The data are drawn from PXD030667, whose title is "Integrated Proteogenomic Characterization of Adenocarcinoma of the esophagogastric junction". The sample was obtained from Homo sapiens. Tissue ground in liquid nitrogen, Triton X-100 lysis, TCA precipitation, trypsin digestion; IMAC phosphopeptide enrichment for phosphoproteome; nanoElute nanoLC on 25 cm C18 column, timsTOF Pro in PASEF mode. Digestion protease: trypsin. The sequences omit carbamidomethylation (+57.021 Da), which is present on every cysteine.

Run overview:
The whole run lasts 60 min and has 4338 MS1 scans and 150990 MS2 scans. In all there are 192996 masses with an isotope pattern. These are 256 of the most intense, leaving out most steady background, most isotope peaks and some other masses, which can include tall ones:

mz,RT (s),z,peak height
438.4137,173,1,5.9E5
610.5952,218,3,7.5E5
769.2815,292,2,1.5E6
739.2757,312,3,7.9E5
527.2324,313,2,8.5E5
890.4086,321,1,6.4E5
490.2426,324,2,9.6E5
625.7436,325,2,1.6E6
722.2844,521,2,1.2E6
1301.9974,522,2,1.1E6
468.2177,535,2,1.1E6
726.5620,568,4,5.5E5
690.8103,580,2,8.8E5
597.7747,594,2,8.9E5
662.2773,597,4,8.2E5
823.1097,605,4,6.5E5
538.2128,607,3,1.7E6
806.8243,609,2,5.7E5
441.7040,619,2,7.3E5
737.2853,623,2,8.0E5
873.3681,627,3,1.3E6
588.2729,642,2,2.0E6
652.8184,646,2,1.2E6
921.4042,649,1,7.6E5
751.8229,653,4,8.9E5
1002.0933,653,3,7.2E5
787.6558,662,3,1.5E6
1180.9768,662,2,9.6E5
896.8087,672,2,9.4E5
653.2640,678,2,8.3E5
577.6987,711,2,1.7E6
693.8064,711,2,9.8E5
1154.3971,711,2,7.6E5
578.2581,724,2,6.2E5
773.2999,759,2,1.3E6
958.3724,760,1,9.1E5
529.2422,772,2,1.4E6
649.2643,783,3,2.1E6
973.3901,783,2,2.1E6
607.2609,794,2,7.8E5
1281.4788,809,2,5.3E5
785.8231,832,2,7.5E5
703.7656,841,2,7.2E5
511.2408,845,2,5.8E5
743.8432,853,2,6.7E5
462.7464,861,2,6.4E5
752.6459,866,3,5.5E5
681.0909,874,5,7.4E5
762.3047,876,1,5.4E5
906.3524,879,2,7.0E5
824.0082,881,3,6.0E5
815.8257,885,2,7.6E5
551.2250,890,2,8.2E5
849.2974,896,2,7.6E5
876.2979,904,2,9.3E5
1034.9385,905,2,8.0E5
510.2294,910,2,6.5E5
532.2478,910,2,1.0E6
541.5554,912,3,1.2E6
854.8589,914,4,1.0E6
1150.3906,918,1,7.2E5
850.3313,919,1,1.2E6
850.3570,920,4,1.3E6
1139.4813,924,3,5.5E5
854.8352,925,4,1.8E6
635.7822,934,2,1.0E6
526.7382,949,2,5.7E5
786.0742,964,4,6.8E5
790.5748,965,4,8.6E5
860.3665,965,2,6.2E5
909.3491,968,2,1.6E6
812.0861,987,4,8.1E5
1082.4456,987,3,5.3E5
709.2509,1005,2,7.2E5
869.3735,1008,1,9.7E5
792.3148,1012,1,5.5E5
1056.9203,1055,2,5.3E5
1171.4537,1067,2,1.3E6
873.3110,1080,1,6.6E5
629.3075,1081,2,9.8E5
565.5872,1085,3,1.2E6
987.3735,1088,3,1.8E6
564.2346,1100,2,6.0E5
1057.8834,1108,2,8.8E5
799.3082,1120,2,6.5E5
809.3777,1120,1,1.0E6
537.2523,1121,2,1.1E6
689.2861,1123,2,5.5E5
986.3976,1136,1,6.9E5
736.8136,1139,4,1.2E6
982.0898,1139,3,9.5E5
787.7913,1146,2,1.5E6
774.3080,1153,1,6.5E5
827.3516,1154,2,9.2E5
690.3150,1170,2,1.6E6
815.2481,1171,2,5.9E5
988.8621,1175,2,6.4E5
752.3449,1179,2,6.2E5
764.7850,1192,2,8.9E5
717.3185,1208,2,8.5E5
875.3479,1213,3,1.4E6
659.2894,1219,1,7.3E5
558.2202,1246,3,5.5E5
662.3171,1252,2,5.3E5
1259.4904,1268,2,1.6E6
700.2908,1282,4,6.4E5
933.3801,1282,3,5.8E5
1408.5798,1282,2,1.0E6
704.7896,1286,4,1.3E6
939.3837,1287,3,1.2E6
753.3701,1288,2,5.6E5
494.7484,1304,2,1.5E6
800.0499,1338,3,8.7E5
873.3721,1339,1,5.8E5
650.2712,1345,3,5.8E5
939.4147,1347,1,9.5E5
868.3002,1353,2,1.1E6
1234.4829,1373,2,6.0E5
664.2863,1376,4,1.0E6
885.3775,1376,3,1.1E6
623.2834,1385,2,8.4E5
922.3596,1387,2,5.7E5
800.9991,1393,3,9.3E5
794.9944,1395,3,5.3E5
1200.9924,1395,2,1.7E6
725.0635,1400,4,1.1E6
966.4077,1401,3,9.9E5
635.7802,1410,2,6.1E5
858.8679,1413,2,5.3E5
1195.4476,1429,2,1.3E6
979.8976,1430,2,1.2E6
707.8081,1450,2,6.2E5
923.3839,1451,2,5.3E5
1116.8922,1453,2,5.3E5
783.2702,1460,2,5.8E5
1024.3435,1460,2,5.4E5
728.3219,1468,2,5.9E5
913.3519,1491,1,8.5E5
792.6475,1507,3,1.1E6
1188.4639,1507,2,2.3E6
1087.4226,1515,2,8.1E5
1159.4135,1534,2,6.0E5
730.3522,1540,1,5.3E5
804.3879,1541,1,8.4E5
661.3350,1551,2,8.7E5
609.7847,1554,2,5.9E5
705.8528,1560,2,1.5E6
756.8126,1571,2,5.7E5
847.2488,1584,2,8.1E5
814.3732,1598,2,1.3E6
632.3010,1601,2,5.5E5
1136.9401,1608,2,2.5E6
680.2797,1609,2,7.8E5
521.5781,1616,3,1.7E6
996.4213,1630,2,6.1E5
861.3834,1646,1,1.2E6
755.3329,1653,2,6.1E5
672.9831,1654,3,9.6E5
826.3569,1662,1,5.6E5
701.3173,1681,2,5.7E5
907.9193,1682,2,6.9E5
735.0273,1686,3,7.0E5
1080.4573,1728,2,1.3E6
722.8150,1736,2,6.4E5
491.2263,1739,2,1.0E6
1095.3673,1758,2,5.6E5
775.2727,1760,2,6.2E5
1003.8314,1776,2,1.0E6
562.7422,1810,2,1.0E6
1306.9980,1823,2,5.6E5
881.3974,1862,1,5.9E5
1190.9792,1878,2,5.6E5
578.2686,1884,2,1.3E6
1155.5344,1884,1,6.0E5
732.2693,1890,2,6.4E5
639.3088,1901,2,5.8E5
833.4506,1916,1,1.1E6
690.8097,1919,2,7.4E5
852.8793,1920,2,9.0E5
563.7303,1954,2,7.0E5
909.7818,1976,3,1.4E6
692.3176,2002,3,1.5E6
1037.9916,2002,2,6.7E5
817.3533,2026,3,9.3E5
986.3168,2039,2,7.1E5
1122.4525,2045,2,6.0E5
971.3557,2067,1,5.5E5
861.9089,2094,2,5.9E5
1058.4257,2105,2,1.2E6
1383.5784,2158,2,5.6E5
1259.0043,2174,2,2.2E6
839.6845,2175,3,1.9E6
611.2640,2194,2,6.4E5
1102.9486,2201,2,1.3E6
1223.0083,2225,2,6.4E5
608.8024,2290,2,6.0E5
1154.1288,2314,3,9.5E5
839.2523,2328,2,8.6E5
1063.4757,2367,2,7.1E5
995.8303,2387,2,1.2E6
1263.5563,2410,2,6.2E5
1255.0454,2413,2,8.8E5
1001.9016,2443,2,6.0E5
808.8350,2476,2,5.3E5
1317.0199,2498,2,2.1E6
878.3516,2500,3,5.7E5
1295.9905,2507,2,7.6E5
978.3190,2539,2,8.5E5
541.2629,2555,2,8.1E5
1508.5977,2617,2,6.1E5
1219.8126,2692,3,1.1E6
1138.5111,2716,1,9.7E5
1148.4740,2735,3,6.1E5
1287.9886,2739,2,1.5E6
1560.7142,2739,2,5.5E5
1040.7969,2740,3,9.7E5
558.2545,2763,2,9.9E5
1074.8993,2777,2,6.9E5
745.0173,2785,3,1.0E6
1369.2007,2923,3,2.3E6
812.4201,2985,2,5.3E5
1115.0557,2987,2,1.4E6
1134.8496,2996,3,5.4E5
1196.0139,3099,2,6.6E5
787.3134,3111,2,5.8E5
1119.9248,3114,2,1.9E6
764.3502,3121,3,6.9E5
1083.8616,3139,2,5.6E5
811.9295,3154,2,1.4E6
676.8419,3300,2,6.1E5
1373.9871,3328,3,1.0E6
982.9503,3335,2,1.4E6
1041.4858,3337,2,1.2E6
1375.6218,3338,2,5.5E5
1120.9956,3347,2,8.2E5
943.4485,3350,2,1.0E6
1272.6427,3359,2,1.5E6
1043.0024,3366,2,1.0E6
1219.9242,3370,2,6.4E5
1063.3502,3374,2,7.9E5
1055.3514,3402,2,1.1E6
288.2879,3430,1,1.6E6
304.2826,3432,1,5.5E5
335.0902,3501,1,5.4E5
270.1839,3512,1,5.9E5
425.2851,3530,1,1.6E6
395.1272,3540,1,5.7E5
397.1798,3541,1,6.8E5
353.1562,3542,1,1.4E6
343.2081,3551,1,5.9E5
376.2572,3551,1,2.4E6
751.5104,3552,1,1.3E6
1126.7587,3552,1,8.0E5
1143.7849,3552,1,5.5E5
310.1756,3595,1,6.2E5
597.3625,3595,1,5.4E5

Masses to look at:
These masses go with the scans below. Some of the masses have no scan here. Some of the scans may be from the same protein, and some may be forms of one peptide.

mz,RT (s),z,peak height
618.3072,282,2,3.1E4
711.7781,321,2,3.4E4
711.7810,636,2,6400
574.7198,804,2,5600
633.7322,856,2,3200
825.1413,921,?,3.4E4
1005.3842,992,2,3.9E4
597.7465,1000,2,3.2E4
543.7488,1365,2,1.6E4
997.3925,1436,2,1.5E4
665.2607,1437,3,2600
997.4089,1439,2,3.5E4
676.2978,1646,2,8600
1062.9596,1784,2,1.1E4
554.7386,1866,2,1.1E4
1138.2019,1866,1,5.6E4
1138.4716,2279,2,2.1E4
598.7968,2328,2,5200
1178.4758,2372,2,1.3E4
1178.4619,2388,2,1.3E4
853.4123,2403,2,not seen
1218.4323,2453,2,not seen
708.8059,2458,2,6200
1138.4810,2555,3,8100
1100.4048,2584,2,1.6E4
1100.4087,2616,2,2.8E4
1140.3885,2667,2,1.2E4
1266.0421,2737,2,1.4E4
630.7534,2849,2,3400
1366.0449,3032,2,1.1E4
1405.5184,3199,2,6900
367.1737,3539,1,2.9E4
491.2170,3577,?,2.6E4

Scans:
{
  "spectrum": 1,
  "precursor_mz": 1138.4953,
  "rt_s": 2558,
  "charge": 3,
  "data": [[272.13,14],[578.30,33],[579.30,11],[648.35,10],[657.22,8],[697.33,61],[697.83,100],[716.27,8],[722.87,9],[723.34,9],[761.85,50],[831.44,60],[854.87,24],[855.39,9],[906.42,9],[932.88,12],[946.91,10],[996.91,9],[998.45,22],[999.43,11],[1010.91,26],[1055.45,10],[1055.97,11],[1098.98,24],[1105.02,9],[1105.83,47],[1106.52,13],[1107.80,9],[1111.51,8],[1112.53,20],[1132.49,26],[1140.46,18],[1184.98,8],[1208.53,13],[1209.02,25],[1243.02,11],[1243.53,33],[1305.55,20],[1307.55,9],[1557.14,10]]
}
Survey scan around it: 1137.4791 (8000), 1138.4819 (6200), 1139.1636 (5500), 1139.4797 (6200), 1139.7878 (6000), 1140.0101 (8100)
Candidates:
  RDPPQECSTFSPTDSGEEPGQLS(ph)PGVQFQR - strong
Peak labels: 578.30 -> y4 | 648.35 -> y12-H3PO4++ | 697.33 -> y12++ | 697.83 -> y12++ iso1 | 723.34 -> b6 | 761.85 -> y13++ | 831.44 -> y7 | 854.87 -> y15++ | 946.91 -> y17-H2O++ | 998.45 -> y8 | 1010.91 -> b18++ | 1105.83 -> parent-H3PO4+++ | 1111.51 -> y9 | 1132.49 -> parent-H2O+++ | 1208.53 -> b22++ | 1243.02 -> b23-H3PO4++ | 1305.55 -> b11

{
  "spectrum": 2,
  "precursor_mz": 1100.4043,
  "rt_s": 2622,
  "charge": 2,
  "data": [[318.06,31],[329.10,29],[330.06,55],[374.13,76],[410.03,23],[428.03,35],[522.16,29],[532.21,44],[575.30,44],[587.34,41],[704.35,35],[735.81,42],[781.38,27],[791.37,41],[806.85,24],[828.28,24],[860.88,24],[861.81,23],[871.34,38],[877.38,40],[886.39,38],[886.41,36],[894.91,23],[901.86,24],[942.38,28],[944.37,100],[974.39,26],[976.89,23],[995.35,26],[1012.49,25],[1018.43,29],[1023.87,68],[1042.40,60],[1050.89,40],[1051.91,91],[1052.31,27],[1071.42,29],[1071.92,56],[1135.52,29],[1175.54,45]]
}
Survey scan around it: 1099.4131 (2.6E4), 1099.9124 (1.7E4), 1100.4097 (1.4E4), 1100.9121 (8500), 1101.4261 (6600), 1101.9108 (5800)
Candidates:
  DSGNWDT(ph)SGS(ph)ELSEGELEK - very weak
  DSGNWDTS(ph)GS(ph)ELSEGELEK - very weak
  DSGNWDT(ph)S(ph)GSELSEGELEK - very weak
  DSGNWDT(ph)SGSELS(ph)EGELEK - very weak
Positional isomers that this scan does not fully resolve.
Peak labels, taking the likeliest candidate: 374.13 -> b4 | 575.30 -> y5 | 704.35 -> y6 | 791.37 -> y7

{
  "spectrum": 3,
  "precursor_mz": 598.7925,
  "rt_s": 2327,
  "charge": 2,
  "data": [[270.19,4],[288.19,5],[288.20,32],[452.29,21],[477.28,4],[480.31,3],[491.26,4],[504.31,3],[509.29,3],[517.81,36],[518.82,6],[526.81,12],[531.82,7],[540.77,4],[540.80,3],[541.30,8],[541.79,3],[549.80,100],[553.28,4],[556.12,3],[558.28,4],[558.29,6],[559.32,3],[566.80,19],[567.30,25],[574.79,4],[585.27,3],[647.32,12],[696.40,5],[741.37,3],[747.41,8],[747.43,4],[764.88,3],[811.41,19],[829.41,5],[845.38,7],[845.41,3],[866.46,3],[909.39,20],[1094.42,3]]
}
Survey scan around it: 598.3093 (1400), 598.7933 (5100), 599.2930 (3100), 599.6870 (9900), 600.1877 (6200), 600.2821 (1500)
Candidates:
  RLS(ph)LPM(ox)DIR - very strong
Peak labels: 270.19 -> b2 | 288.20 -> y2 | 452.29 -> b4-H3PO4 | 549.80 -> parent-H3PO4++ | 566.80 -> parent-CH4SO++ | 567.30 -> parent-CH4SO++ iso1 | 647.32 -> b5 | 696.40 -> y6-CH4SO | 811.41 -> b7-H3PO4 | 829.41 -> y7-H3PO4 | 909.39 -> b7

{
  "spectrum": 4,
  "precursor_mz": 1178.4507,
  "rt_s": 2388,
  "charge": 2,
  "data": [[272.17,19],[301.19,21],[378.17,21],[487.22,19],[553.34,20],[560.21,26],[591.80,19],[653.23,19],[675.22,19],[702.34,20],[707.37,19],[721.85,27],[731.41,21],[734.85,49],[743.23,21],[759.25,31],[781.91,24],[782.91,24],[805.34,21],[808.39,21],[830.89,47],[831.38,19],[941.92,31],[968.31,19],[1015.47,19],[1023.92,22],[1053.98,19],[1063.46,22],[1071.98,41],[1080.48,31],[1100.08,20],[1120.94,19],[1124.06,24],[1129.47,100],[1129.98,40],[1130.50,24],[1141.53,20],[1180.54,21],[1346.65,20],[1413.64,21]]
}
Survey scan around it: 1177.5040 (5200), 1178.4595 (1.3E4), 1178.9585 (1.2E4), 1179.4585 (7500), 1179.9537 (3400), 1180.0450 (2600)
Candidates:
  DSGNWDTS(ph)GSELS(ph)EGELEKR - very weak
  DSGNWDTSGS(ph)ELS(ph)EGELEKR - very weak
  DSGNWDT(ph)SGSELS(ph)EGELEKR - very weak
  DSGNWDTS(ph)GS(ph)ELSEGELEKR - very weak
Positional isomers that this scan does not fully resolve.
Peak labels, taking the likeliest candidate: 560.21 -> b5 | 731.41 -> y6 | 759.25 -> b7-NH3 | 1120.94 -> y19++ | 1129.47 -> parent-H3PO4++ | 1413.64 -> y12

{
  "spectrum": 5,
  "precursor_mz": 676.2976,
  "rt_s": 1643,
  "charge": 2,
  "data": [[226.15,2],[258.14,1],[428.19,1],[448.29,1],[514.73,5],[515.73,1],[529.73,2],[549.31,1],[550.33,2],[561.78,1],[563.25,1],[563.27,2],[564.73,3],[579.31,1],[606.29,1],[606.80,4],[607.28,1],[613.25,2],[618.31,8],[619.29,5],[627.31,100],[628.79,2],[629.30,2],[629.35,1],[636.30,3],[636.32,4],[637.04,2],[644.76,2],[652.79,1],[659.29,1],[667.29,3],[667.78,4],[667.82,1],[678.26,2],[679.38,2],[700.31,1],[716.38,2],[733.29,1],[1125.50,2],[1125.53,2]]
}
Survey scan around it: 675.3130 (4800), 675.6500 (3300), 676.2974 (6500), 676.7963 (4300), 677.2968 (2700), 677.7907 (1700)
Candidates: none found

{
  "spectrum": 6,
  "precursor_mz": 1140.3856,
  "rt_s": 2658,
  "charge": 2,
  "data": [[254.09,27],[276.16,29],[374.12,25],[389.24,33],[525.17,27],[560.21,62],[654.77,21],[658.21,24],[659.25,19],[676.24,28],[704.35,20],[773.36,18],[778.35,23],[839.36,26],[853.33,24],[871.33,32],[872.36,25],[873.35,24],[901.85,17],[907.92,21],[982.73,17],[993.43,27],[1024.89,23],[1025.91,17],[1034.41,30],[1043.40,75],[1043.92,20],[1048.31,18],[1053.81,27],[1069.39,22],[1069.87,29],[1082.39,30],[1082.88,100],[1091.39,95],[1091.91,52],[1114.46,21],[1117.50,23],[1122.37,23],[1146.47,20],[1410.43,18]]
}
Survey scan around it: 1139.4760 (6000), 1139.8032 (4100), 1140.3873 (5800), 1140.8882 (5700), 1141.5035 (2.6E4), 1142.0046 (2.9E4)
Candidates:
  DSGNWDTS(ph)GS(ph)ELS(ph)EGELEK - very weak
  DSGNWDT(ph)SGS(ph)ELS(ph)EGELEK - very weak
  DSGNWDT(ph)S(ph)GSELS(ph)EGELEK - very weak
Positional isomers that this scan does not fully resolve.
Peak labels, taking the likeliest candidate: 276.16 -> y2 | 374.12 -> b4 | 389.24 -> y3 | 560.21 -> b5 | 658.21 -> b6-NH3 | 704.35 -> y6 | 773.36 -> y7-H3PO4 | 853.33 -> y7-H2O | 871.33 -> y7 | 1082.88 -> y18++ | 1091.39 -> parent-H3PO4++

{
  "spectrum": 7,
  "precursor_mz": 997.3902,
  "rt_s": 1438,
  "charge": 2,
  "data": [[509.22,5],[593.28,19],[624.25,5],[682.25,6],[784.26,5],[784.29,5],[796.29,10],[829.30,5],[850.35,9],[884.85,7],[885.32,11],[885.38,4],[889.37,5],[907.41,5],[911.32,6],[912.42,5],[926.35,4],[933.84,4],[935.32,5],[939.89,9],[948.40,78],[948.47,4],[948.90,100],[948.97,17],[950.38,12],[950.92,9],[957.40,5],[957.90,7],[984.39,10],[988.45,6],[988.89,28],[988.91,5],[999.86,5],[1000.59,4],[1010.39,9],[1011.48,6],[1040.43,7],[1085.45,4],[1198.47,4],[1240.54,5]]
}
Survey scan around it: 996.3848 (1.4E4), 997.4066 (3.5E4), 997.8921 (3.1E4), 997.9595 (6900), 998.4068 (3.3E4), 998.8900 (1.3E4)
Candidates:
  KGSS(ph)NNQDVVTCDMACK - weak
  KGS(ph)SNNQDVVTCDMACK - weak
Positional isomers that this scan does not fully resolve.
Peak labels, taking the likeliest candidate: 509.22 -> y4 | 624.25 -> y5 | 784.29 -> y6 | 796.29 -> b7 | 885.32 -> y7 | 911.32 -> b8 | 912.42 -> b9-H3PO4 | 948.40 -> parent-H3PO4++ | 948.90 -> parent-H3PO4++ iso1 | 984.39 -> y8 | 988.89 -> parent-NH3++ | 1010.39 -> b9 | 1011.48 -> b10-H3PO4 | 1198.47 -> y10

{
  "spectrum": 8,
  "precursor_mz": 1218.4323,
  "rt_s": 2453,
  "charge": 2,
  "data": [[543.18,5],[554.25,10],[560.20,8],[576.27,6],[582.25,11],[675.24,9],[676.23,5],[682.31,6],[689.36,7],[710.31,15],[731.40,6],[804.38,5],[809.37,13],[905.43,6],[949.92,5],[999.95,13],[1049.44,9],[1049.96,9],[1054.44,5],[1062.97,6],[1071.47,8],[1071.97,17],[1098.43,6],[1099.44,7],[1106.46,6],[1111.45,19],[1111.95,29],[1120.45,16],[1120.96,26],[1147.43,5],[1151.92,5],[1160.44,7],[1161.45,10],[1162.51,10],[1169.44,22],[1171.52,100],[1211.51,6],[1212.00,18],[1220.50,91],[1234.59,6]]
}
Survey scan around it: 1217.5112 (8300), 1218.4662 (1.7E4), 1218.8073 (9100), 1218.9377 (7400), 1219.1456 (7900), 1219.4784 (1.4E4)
Candidates:
  DSGNWDTS(ph)GS(ph)ELS(ph)EGELEKR - very weak
  DSGNWDT(ph)SGS(ph)ELS(ph)EGELEKR - very weak
  DSGNWDT(ph)S(ph)GSELS(ph)EGELEKR - very weak
Positional isomers that this scan does not fully resolve.
Peak labels, taking the likeliest candidate: 543.18 -> b5-NH3 | 560.20 -> b5 | 675.24 -> b6 | 731.40 -> y6 | 1111.95 -> y19-H3PO4++ | 1151.92 -> y19-H2O++ | 1169.44 -> parent-H3PO4++

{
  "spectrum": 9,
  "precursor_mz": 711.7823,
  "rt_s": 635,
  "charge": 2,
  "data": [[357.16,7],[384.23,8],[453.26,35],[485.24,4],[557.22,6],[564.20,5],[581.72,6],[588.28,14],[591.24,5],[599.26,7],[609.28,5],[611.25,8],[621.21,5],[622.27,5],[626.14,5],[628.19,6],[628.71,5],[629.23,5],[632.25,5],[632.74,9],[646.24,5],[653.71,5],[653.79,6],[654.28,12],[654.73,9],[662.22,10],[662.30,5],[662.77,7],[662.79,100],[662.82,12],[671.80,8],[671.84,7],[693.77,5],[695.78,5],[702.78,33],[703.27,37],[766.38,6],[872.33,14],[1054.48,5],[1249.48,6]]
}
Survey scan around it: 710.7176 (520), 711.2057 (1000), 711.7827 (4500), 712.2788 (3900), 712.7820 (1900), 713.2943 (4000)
Candidates:
  RNIS(ph)PESSDNSH - strong
Peak labels: 357.16 -> y3 | 384.23 -> b3 | 453.26 -> b4-H3PO4 | 581.72 -> b10-H2O++ | 646.24 -> y6 | 662.79 -> parent-H3PO4++ | 702.78 -> parent-H2O++ | 703.27 -> parent-NH3++ | 766.38 -> b7-H3PO4 | 872.33 -> y8 | 1249.48 -> b11-H2O

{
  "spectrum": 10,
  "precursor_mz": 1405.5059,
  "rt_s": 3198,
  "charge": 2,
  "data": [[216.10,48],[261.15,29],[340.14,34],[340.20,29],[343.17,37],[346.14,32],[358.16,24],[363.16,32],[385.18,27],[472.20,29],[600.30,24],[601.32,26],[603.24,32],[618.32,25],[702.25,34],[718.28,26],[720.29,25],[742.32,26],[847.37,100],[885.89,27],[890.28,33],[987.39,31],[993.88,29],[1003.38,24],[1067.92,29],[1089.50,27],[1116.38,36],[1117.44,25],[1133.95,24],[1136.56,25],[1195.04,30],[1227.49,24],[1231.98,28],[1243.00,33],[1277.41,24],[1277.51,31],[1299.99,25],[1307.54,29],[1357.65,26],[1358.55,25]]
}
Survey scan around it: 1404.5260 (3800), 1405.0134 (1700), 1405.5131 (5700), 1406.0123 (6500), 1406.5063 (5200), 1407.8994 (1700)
Candidates:
  NTFTDWS(ph)DNDS(ph)DYEIDDQDLNK - weak
  NTFTDWSDNDS(ph)DY(ph)EIDDQDLNK - very weak
  NTFTDWS(ph)DNDSDY(ph)EIDDQDLNK - very weak
  NTFT(ph)DWSDNDS(ph)DYEIDDQDLNK - very weak
Positional isomers that this scan does not fully resolve.
Peak labels, taking the likeliest candidate: 216.10 -> b2 | 261.15 -> y2 | 346.14 -> b3-NH3 | 363.16 -> b3 | 472.20 -> int IDDQ | 600.30 -> y5-NH3 | 847.37 -> y7 | 1089.50 -> y9 | 1116.38 -> y17++

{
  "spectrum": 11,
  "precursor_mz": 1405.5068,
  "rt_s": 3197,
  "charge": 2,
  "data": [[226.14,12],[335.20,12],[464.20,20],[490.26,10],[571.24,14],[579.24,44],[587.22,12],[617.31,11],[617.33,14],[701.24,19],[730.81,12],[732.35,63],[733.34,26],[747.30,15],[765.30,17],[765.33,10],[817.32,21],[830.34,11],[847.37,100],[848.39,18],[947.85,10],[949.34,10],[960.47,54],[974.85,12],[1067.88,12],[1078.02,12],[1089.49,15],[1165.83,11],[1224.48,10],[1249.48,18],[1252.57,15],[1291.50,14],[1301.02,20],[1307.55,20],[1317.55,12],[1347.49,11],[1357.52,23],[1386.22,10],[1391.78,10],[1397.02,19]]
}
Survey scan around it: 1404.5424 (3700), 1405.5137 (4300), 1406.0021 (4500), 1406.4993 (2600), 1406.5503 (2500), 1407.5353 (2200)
Candidates:
  NTFTDWS(ph)DNDS(ph)DYEIDDQDLNK - moderate
Peak labels: 579.24 -> b5 | 617.33 -> y5 | 732.35 -> y6 | 747.30 -> b6-H2O | 765.33 -> b6 | 830.34 -> y7-NH3 | 847.37 -> y7 | 960.47 -> y8 | 1089.49 -> y9 | 1252.57 -> y10

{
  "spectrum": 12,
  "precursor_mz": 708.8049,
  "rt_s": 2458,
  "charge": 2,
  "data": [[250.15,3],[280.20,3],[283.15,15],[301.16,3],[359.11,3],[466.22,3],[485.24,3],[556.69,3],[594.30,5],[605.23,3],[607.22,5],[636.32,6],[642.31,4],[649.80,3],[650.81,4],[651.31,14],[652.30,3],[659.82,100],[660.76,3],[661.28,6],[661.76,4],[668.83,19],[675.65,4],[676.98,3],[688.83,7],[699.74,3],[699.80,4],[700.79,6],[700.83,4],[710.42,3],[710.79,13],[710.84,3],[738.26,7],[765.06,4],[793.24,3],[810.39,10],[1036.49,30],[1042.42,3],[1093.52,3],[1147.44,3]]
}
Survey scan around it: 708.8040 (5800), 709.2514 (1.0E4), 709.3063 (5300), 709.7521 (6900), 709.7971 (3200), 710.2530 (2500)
Candidates:
  RGS(ph)PEMPFYPR - strong
Peak labels: 283.15 -> b3-H3PO4 | 607.22 -> b5 | 659.82 -> parent-H3PO4++ | 699.80 -> parent-H2O++ | 738.26 -> b6 | 810.39 -> y6 | 1036.49 -> y8

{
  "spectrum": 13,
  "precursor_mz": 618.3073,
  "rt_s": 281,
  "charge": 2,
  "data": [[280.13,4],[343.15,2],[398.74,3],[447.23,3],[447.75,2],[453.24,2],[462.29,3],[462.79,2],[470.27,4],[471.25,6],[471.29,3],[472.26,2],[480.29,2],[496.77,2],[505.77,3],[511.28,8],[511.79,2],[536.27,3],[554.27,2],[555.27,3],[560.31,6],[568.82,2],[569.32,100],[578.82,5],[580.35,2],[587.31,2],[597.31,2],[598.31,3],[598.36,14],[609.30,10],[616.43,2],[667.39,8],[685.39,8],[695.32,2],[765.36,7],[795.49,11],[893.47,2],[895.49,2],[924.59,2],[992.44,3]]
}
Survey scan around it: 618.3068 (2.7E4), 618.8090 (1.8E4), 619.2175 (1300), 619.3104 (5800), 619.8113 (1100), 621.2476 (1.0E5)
Candidates:
  (ac)-GDKKS(ph)PTRPK - very strong
Peak labels: 447.23 -> y7++ | 447.75 -> b8-H3PO4++ | 453.24 -> b4-H2O | 462.29 -> y8-H3PO4++ | 471.25 -> b4 | 511.28 -> y8++ | 569.32 -> parent-H3PO4++ | 580.35 -> y5-H2O | 598.36 -> y5 | 609.30 -> parent-H2O++ | 667.39 -> y6-H3PO4 | 765.36 -> y6 | 795.49 -> y7-H3PO4 | 893.47 -> y7 | 992.44 -> b8

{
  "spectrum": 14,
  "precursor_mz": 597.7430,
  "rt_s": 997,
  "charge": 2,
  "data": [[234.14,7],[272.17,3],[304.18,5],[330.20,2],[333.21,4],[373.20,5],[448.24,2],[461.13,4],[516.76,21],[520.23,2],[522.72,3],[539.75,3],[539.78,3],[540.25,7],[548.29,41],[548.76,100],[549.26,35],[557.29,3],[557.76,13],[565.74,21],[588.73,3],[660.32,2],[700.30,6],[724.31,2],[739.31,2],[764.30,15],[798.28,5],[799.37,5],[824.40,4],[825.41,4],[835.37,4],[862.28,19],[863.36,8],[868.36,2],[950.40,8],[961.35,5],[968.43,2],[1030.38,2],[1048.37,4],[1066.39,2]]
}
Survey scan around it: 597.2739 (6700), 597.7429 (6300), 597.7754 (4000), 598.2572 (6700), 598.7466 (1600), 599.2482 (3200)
Candidates:
  RFS(ph)M(ox)EDVSK - very strong
Peak labels: 234.14 -> y2 | 304.18 -> b2 | 333.21 -> y3 | 373.20 -> b3-H3PO4 | 448.24 -> y4 | 520.23 -> b4-H3PO4 | 548.76 -> parent-H3PO4++ | 565.74 -> parent-CH4SO++ | 588.73 -> parent-H2O++ | 660.32 -> y6-CH4SO | 724.31 -> y6 | 764.30 -> b6-H3PO4 | 798.28 -> b6-CH4SO | 862.28 -> b6 | 863.36 -> b7-H3PO4 | 950.40 -> b8-H3PO4 | 961.35 -> b7 | 1030.38 -> b8-H2O | 1048.37 -> b8

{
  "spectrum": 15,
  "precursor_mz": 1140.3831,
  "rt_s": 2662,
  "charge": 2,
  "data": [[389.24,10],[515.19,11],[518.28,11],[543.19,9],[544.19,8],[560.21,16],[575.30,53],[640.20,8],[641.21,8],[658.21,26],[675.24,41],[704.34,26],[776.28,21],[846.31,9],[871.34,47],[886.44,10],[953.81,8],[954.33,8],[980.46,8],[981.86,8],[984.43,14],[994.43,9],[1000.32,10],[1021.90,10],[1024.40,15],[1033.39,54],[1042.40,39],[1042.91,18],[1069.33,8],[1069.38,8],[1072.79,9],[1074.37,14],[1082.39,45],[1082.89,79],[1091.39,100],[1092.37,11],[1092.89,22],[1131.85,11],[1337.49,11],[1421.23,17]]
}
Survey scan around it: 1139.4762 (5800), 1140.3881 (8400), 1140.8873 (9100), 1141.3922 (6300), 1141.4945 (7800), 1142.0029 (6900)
Candidates:
  DSGNWDTS(ph)GS(ph)ELS(ph)EGELEK - strong
Peak labels: 389.24 -> y3 | 518.28 -> y4 | 543.19 -> b5-NH3 | 560.21 -> b5 | 575.30 -> y5 | 658.21 -> b6-NH3 | 675.24 -> b6 | 704.34 -> y6 | 776.28 -> b7 | 871.34 -> y7 | 886.44 -> y8-H3PO4 | 953.81 -> y15++ | 984.43 -> y8 | 1000.32 -> b9 | 1069.33 -> b10-H3PO4 | 1074.37 -> y18-NH3++ | 1082.89 -> y18++ | 1091.39 -> parent-H3PO4++ | 1131.85 -> parent-NH3++ | 1337.49 -> y11

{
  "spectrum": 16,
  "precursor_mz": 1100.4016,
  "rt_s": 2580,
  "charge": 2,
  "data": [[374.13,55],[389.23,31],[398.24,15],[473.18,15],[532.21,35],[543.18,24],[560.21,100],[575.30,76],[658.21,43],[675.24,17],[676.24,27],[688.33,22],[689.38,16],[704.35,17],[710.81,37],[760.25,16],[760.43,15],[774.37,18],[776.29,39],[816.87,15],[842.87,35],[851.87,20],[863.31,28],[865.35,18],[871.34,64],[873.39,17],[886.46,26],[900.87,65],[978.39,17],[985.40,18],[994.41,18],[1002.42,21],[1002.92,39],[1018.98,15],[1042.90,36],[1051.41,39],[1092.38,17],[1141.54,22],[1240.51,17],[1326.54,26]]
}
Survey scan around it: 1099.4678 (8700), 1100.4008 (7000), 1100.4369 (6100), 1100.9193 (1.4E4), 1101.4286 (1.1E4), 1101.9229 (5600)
Relative to scan 15, this peptide measures about 79.96 Da lighter. Recurring here: scan 15's b5, b6, b7, y3, y5, y6 and y7. Moved by the same mass, divided by the ion's charge: that scan's y18++ to 1042.90.
Candidates:
  DSGNWDTSGS(ph)ELS(ph)EGELEK - moderate
  DSGNWDTS(ph)GSELS(ph)EGELEK - very weak
Positional isomers that this scan does not fully resolve.
Peak labels, taking the likeliest candidate: 374.13 -> b4 | 389.23 -> y3 | 473.18 -> int GNWD | 532.21 -> a5 | 543.18 -> b5-NH3 | 560.21 -> b5 | 575.30 -> y5 | 658.21 -> b6-NH3 | 675.24 -> b6 | 704.35 -> y6 | 776.29 -> b7 | 863.31 -> b8 | 871.34 -> y7 | 886.46 -> y8-H3PO4 | 1042.90 -> y18++ | 1051.41 -> parent-H3PO4++ | 1326.54 -> y12-H3PO4

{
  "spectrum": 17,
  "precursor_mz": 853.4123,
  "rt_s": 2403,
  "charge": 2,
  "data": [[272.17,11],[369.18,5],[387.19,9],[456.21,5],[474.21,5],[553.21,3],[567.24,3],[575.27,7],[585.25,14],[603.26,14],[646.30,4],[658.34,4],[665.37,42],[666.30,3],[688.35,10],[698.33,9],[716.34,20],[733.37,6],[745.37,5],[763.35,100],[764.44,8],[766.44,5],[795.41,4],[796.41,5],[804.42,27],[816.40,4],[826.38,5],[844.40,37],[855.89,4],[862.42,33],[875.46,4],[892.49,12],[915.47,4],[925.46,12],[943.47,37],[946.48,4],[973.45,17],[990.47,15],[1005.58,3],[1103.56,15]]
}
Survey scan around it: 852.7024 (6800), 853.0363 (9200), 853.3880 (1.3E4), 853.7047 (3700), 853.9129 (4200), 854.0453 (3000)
Candidates:
  PTSTSELQVPINS(ph)PR - very strong
Peak labels: 272.17 -> y2 | 369.18 -> b4-H2O | 387.19 -> b4 | 456.21 -> b5-H2O | 474.21 -> b5 | 553.21 -> y4 | 575.27 -> a6 | 585.25 -> b6-H2O | 603.26 -> b6 | 665.37 -> y6-H3PO4 | 666.30 -> y5 | 688.35 -> a7 | 698.33 -> b7-H2O | 716.34 -> b7 | 763.35 -> y6 | 764.44 -> y7-H3PO4 | 804.42 -> parent-H3PO4++ | 816.40 -> a8 | 826.38 -> b8-H2O | 844.40 -> b8 | 862.42 -> y7 | 892.49 -> y8-H3PO4 | 915.47 -> a9 | 925.46 -> b9-H2O | 943.47 -> b9 | 973.45 -> y8-NH3 | 990.47 -> y8 | 1005.58 -> y9-H3PO4 | 1103.56 -> y9

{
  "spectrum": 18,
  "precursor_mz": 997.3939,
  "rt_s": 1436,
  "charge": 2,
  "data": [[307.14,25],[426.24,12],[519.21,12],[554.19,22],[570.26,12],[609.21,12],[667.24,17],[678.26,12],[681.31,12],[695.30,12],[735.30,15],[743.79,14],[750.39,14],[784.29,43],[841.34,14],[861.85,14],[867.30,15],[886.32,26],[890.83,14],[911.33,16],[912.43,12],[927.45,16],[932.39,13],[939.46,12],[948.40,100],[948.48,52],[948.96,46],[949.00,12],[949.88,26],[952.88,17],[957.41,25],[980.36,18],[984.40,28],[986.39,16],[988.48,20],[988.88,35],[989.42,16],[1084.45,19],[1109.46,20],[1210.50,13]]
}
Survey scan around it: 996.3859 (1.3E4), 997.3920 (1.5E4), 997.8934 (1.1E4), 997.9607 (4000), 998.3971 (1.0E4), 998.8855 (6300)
Candidates:
  KGS(ph)SNNQDVVTCDMACK - weak
  KGSS(ph)NNQDVVTCDMACK - weak
Positional isomers that this scan does not fully resolve.
Peak labels, taking the likeliest candidate: 307.14 -> y2 | 554.19 -> b5 | 570.26 -> b6-H3PO4 | 784.29 -> y6 | 867.30 -> y7-H2O | 911.33 -> b8 | 912.43 -> b9-H3PO4 | 948.40 -> parent-H3PO4++ | 984.40 -> y8 | 988.88 -> parent-NH3++ | 1109.46 -> b10 | 1210.50 -> b11

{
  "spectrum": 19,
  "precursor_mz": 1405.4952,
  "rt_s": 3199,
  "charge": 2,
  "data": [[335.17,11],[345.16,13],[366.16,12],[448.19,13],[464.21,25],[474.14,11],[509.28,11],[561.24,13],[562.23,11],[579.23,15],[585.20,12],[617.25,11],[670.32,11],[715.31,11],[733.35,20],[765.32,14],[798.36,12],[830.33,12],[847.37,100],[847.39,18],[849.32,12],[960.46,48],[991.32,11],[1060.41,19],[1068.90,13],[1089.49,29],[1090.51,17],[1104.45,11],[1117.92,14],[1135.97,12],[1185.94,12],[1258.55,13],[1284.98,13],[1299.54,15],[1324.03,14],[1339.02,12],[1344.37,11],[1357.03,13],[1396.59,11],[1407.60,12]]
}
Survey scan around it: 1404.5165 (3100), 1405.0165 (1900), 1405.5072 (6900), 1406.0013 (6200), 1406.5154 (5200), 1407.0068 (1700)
Candidates:
  NTFTDWS(ph)DNDS(ph)DYEIDDQDLNK - moderate
  NTFTDWSDNDS(ph)DY(ph)EIDDQDLNK - very weak
Positional isomers that this scan does not fully resolve.
Peak labels, taking the likeliest candidate: 335.17 -> a3 | 345.16 -> b3-H2O | 464.21 -> b4 | 474.14 -> int DDQD | 561.24 -> b5-H2O | 579.23 -> b5 | 715.31 -> y6-NH3 | 765.32 -> b6 | 847.37 -> y7 | 960.46 -> y8 | 1089.49 -> y9

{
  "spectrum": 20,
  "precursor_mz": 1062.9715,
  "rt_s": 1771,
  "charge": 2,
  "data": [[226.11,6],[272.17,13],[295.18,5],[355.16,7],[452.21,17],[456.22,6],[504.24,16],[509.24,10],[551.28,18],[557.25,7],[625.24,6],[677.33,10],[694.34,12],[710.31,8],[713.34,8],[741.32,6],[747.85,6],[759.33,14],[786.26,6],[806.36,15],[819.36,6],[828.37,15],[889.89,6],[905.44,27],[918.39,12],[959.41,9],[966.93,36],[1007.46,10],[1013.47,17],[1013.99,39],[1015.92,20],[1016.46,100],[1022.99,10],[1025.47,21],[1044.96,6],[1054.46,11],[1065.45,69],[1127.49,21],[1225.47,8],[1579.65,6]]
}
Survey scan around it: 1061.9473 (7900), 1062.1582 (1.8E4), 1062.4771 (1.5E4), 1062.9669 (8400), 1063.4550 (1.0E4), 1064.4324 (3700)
Candidates: no peptide assigned

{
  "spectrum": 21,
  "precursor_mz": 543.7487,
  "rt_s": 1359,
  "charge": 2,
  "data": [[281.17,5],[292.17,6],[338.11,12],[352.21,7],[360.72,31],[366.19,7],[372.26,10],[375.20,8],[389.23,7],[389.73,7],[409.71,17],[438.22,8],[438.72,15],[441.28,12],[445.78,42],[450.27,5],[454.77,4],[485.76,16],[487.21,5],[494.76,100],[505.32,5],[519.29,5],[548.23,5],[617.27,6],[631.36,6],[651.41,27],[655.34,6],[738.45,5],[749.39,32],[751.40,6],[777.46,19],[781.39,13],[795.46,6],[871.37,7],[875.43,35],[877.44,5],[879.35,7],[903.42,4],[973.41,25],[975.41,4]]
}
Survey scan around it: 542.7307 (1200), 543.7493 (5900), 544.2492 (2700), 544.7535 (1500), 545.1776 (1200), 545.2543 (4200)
Candidates:
  IGS(ph)PLS(ph)PKK - very strong
Peak labels: 338.11 -> b3 | 366.19 -> y6-H2O++ | 372.26 -> y3 | 375.20 -> y6++ | 409.71 -> y7-H3PO4++ | 438.22 -> y8-H3PO4++ | 441.28 -> y4-H3PO4 | 450.27 -> b5-H3PO4 | 487.21 -> y8++ | 494.76 -> parent-H3PO4++ | 617.27 -> b6-H3PO4 | 651.41 -> y6-H3PO4 | 749.39 -> y6 | 875.43 -> y8-H3PO4 | 973.41 -> y8

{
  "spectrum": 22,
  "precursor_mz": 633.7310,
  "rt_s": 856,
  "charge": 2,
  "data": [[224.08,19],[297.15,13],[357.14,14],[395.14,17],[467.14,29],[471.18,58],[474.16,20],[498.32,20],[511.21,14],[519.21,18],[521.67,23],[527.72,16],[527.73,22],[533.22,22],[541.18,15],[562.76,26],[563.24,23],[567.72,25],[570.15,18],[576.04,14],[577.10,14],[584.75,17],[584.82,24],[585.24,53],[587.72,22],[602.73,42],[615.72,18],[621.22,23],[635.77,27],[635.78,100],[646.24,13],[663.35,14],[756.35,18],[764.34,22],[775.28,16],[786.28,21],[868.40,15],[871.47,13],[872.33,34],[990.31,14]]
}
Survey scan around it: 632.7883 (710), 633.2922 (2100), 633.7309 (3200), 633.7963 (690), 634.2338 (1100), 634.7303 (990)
Candidates:
  NIS(ph)PESSDNSH - very strong
Peak labels: 297.15 -> b3-H3PO4 | 357.14 -> y3 | 395.14 -> b3 | 471.18 -> y9-H3PO4++ | 527.72 -> y10-H3PO4++ | 567.72 -> y10-H2O++ | 584.75 -> parent-H3PO4++ | 621.22 -> b5 | 646.24 -> y6 | 775.28 -> y7 | 872.33 -> y8

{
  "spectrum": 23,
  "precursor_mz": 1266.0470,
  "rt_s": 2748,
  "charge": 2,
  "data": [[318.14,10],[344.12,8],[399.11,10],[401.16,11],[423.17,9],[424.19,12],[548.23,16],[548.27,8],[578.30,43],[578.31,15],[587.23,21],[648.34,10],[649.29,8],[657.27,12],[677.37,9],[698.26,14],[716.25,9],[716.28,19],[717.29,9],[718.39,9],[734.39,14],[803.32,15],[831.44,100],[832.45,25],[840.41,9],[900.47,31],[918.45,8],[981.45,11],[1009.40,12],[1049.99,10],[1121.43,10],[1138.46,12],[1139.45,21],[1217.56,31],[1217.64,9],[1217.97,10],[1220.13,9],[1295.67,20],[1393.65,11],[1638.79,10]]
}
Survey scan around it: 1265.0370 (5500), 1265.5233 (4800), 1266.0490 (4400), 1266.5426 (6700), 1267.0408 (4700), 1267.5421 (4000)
Candidates:
  STFSPTDSGEEPGQLS(ph)PGVQFQR - strong
Peak labels: 318.14 -> b3-H2O | 401.16 -> int SPTD | 578.30 -> y4 | 587.23 -> int PTDSGE | 648.34 -> y12-H3PO4++ | 677.37 -> y5 | 734.39 -> y6 | 831.44 -> y7 | 900.47 -> y8-H3PO4 | 1009.40 -> b10 | 1138.46 -> b11 | 1295.67 -> y12-H3PO4 | 1393.65 -> y12

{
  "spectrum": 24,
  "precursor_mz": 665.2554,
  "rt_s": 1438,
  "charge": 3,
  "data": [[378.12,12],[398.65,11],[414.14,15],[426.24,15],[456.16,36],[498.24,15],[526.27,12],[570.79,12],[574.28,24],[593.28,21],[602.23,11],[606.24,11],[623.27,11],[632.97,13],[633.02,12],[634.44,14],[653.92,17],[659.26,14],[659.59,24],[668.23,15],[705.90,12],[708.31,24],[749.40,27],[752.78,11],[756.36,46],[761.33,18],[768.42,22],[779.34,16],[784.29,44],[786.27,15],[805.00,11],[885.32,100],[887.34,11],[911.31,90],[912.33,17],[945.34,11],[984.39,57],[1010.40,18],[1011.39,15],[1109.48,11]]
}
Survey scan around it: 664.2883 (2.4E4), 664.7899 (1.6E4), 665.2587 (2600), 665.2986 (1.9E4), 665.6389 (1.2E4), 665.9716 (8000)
Candidates:
  KGSS(ph)NNQDVVTCDMACK - weak
  KGS(ph)SNNQDVVTCDMACK - weak
Positional isomers that this scan does not fully resolve.
Peak labels, taking the likeliest candidate: 398.65 -> b7++ | 456.16 -> b8++ | 606.24 -> y5-H2O | 659.26 -> parent-H2O+++ | 659.59 -> parent-NH3+++ | 668.23 -> b6 | 784.29 -> y6 | 885.32 -> y7 | 911.31 -> b8 | 984.39 -> y8 | 1010.40 -> b9 | 1109.48 -> b10

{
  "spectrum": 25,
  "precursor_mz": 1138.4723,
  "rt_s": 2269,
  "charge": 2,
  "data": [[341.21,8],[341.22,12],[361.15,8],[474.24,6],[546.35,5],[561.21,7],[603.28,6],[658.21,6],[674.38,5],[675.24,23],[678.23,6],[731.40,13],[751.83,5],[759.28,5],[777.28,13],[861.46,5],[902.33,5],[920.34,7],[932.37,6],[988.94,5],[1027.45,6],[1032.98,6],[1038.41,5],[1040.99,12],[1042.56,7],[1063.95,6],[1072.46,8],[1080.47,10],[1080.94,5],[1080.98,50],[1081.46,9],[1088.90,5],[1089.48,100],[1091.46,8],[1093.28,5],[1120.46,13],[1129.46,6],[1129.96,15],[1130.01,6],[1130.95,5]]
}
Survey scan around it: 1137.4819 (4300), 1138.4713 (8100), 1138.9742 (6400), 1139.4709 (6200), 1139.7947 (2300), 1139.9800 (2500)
Candidates:
  DSGNWDTSGSELS(ph)EGELEKR - strong
Peak labels: 658.21 -> b6-NH3 | 674.38 -> y5 | 675.24 -> b6 | 731.40 -> y6 | 902.33 -> b9-H2O | 920.34 -> b9 | 1027.45 -> y8 | 1042.56 -> y9-H3PO4 | 1072.46 -> y19-NH3++ | 1080.94 -> y19++ | 1089.48 -> parent-H3PO4++ | 1129.46 -> parent-H2O++ | 1129.96 -> parent-NH3++

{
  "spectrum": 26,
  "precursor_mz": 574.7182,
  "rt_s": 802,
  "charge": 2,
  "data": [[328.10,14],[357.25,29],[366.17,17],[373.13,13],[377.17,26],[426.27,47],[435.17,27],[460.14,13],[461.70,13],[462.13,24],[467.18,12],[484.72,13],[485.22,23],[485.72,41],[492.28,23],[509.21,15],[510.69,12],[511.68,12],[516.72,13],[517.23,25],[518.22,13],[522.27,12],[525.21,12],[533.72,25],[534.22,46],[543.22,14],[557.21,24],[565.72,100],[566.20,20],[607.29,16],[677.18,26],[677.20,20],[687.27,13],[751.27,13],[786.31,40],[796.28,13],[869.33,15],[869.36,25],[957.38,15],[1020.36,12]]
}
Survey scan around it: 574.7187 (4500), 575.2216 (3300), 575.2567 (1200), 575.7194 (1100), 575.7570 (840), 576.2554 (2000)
Candidates:
  QSM(ox)DM(ox)S(ph)PIK - very strong
Peak labels: 357.25 -> y3 | 426.27 -> y4-H3PO4 | 435.17 -> y7-CH4SO++ | 460.14 -> b4-H2O | 461.70 -> y8-H3PO4++ | 467.18 -> y7++ | 510.69 -> y8++ | 565.72 -> parent-H2O++ | 566.20 -> parent-NH3++ | 786.31 -> y6 | 1020.36 -> y8

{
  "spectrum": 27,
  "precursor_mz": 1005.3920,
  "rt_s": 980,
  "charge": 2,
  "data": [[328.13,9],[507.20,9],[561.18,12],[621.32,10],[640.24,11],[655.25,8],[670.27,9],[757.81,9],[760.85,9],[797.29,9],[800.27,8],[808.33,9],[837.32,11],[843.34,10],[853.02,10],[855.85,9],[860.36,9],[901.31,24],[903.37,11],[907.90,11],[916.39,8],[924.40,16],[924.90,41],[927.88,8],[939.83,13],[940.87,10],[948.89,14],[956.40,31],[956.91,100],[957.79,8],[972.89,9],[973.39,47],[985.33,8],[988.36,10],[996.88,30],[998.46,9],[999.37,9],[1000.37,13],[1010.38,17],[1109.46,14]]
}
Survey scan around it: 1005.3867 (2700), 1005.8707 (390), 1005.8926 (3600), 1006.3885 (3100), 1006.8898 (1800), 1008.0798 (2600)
Candidates:
  KGSS(ph)NNQDVVTCDM(ox)ACK - weak
  KGS(ph)SNNQDVVTCDM(ox)ACK - weak
Positional isomers that this scan does not fully resolve.
Peak labels, taking the likeliest candidate: 507.20 -> y4-H2O | 640.24 -> y5 | 800.27 -> y6 | 901.31 -> y7 | 956.40 -> parent-H3PO4++ | 1000.37 -> y8 | 1010.38 -> b9 | 1109.46 -> b10

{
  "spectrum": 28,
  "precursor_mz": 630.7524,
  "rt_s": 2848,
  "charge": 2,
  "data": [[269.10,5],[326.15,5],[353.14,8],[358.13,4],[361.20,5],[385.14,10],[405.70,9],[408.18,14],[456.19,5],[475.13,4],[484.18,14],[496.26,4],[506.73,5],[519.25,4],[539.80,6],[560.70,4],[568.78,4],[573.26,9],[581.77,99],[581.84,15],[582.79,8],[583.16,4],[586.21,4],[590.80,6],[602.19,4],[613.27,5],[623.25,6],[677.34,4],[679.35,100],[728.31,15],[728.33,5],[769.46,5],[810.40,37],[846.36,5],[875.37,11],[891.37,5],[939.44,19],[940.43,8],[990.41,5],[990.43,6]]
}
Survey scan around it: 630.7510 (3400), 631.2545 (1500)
Candidates:
  GS(ph)PEMPFYPR - very strong
Peak labels: 353.14 -> b4-H3PO4 | 405.70 -> y6++ | 484.18 -> b5-H3PO4 | 581.77 -> parent-H3PO4++ | 679.35 -> y5 | 728.31 -> b7-H3PO4 | 810.40 -> y6 | 891.37 -> b8-H3PO4 | 939.44 -> y7

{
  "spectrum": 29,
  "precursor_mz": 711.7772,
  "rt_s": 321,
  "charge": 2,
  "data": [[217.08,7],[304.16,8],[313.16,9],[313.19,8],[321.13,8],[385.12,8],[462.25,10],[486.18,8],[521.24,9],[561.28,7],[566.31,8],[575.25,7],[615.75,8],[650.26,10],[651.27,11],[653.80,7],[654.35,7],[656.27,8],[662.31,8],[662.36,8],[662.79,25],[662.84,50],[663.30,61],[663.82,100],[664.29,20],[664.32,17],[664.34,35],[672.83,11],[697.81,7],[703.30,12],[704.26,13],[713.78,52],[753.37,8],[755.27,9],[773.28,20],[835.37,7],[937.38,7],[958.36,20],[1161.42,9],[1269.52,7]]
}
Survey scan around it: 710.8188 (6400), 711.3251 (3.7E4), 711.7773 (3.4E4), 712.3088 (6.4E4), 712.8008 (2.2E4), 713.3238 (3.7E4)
Candidates:
  CSHTESAPNS(ph)PR - very weak
Peak labels: 385.12 -> b3 | 486.18 -> b4 | 650.26 -> y5 | 662.79 -> parent-H3PO4++ | 703.30 -> y6-H2O | 704.26 -> y6-NH3 | 755.27 -> b7-H2O | 773.28 -> b7 | 937.38 -> y8

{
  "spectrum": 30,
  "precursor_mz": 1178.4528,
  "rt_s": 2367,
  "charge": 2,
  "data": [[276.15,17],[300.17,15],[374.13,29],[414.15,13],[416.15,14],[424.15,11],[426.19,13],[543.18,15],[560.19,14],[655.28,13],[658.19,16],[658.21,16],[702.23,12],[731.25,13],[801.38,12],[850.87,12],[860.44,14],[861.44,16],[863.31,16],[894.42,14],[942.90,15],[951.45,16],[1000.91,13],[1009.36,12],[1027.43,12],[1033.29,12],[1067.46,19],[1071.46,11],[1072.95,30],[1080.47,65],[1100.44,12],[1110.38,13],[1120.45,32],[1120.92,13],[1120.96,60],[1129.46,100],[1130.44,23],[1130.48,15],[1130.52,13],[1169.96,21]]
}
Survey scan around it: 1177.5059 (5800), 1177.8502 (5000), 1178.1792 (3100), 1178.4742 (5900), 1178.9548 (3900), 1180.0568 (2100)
Candidates:
  DSGNWDTSGS(ph)ELS(ph)EGELEKR - weak
  DSGNWDTS(ph)GSELS(ph)EGELEKR - very weak
  DSGNWDT(ph)SGSELS(ph)EGELEKR - very weak
Positional isomers that this scan does not fully resolve.
Peak labels, taking the likeliest candidate: 374.13 -> b4 | 543.18 -> b5-NH3 | 658.21 -> b6-NH3 | 860.44 -> y7 | 863.31 -> b8 | 942.90 -> y16-H3PO4++ | 1027.43 -> y8 | 1120.92 -> y19++ | 1129.46 -> parent-H3PO4++

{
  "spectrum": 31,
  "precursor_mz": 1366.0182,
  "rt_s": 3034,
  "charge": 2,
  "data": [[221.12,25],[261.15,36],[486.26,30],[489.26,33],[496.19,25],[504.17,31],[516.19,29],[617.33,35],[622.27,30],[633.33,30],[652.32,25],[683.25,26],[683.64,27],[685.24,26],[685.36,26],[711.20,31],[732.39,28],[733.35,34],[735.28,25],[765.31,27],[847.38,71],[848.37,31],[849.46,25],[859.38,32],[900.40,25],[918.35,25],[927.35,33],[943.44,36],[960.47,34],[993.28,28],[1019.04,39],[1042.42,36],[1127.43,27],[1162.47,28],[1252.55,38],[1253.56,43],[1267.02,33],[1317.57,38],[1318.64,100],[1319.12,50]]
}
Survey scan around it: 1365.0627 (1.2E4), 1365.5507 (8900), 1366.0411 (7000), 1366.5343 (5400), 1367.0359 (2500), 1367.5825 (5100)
Candidates:
  NTFTDWS(ph)DNDSDYEIDDQDLNK as its M+1 isotope - very weak
  NTFTDWSDNDS(ph)DYEIDDQDLNK as its M+1 isotope - very weak
  NTFT(ph)DWSDNDSDYEIDDQDLNK as its M+1 isotope - very weak
  NTFTDWS(ph)DN(deam)DSDYEIDDQDLNK - very weak
Peak labels, taking the likeliest candidate: 261.15 -> y2 | 489.26 -> y4 | 617.33 -> y5 | 765.31 -> b6 | 847.38 -> y7 | 943.44 -> y8-NH3 | 960.47 -> y8 | 1252.55 -> y10 | 1253.56 -> y10 iso1

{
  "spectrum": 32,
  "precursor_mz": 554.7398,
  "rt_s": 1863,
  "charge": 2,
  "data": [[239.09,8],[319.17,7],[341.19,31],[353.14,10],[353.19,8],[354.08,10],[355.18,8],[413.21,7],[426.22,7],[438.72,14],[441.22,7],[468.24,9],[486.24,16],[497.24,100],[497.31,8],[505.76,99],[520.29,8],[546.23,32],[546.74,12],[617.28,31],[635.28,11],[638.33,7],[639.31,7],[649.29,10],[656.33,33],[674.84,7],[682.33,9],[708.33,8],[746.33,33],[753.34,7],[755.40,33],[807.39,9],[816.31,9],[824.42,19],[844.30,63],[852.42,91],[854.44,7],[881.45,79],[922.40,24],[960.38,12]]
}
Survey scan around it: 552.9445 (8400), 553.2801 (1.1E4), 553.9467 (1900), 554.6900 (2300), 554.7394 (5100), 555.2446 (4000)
Candidates:
  WS(ph)VDSIHGK - very strong
Peak labels: 341.19 -> y3 | 354.08 -> b2 | 355.18 -> b3-H3PO4 | 505.76 -> parent-H3PO4++ | 546.23 -> parent-NH3++ | 638.33 -> y6-H2O | 639.31 -> y6-NH3 | 656.33 -> y6 | 755.40 -> y7 | 824.42 -> y8-H3PO4 | 922.40 -> y8

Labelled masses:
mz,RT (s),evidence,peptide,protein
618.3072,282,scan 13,(ac)-GDKKS(ph)PTRPK,RYBP (or a close relative)
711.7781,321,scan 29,CSHTESAPNS(ph)PR (only a guess),"LARP1B, if the peptide is right"
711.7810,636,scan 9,RNIS(ph)PESSDNSH,LARP1B
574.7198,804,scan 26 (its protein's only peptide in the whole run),QSM(ox)DM(ox)S(ph)PIK,DHX8 (rests on one peptide)
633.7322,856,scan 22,NIS(ph)PESSDNSH,LARP1B
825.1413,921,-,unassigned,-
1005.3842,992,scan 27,KGSS(ph)NNQDVVTCDM(ox)ACK (site uncertain),TMEM214
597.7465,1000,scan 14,RFS(ph)M(ox)EDVSK,CDK18
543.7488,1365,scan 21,IGS(ph)PLS(ph)PKK,LARP1B
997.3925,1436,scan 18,KGS(ph)SNNQDVVTCDMACK (site uncertain),TMEM214
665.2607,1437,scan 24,KGSS(ph)NNQDVVTCDMACK (site uncertain),TMEM214
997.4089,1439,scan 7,KGSS(ph)NNQDVVTCDMACK (site uncertain),TMEM214
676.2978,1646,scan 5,unassigned,-
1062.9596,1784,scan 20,unassigned,-
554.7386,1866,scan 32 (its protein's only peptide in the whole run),WS(ph)VDSIHGK,PARVB (rests on one peptide)
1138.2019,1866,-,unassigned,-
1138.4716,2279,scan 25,DSGNWDTSGSELS(ph)EGELEKR,PRPF40A
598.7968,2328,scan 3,RLS(ph)LPM(ox)DIR,CDK18
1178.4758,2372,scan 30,DSGNWDTSGS(ph)ELS(ph)EGELEKR (site uncertain),PRPF40A
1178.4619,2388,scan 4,DSGNWDTS(ph)GSELS(ph)EGELEKR (only a guess),"PRPF40A, if the peptide is right"
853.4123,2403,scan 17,PTSTSELQVPINS(ph)PR,LARP1B
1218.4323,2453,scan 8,DSGNWDTS(ph)GS(ph)ELS(ph)EGELEKR (only a guess),"PRPF40A, if the peptide is right"
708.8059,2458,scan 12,RGS(ph)PEMPFYPR,PRDM1
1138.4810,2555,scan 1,RDPPQECSTFSPTDSGEEPGQLS(ph)PGVQFQR,CDK18
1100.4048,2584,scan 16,DSGNWDTSGS(ph)ELS(ph)EGELEK (site uncertain),PRPF40A
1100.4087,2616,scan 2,DSGNWDT(ph)SGS(ph)ELSEGELEK (only a guess),"PRPF40A, if the peptide is right"
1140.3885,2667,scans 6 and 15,DSGNWDTS(ph)GS(ph)ELS(ph)EGELEK,PRPF40A
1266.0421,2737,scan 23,STFSPTDSGEEPGQLS(ph)PGVQFQR,CDK18
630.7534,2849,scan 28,GS(ph)PEMPFYPR,PRDM1
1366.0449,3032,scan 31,NTFTDWS(ph)DNDSDYEIDDQDLNK as its M+1 isotope (only a guess),"LARP1B, if the peptide is right"
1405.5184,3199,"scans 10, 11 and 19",NTFTDWS(ph)DNDS(ph)DYEIDDQDLNK (uncertain),"LARP1B, if the peptide is right"
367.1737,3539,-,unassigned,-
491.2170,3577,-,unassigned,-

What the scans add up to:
- Scans 1, 3, 14 and 23: 4 peptides of Cyclin-dependent kinase 18 (CDK18, Q07002). These scans cover residues 52-81 and 87-104 of its 474 residues.
- Scans 9, 10, 17, 21 and 22: 5 peptides of La-related protein 1B (LARP1B, Q659C4). These scans cover residues 338-346, 426-447 and 888-914 of its 914 residues. Scans 11, 19, 29 and 31 may belong here too.
- Scans 12 and 28: 2 peptides of PR domain zinc finger protein 1 (PRDM1, O75626). These scans cover residues 286-296 of its 825 residues.
- Scans 15, 16, 25 and 30: 2 peptides of Pre-mRNA-processing factor 40 homolog A (PRPF40A, O75400). These scans cover residues 926-945 of its 957 residues. Scans 2, 4, 6 and 8 may belong here too.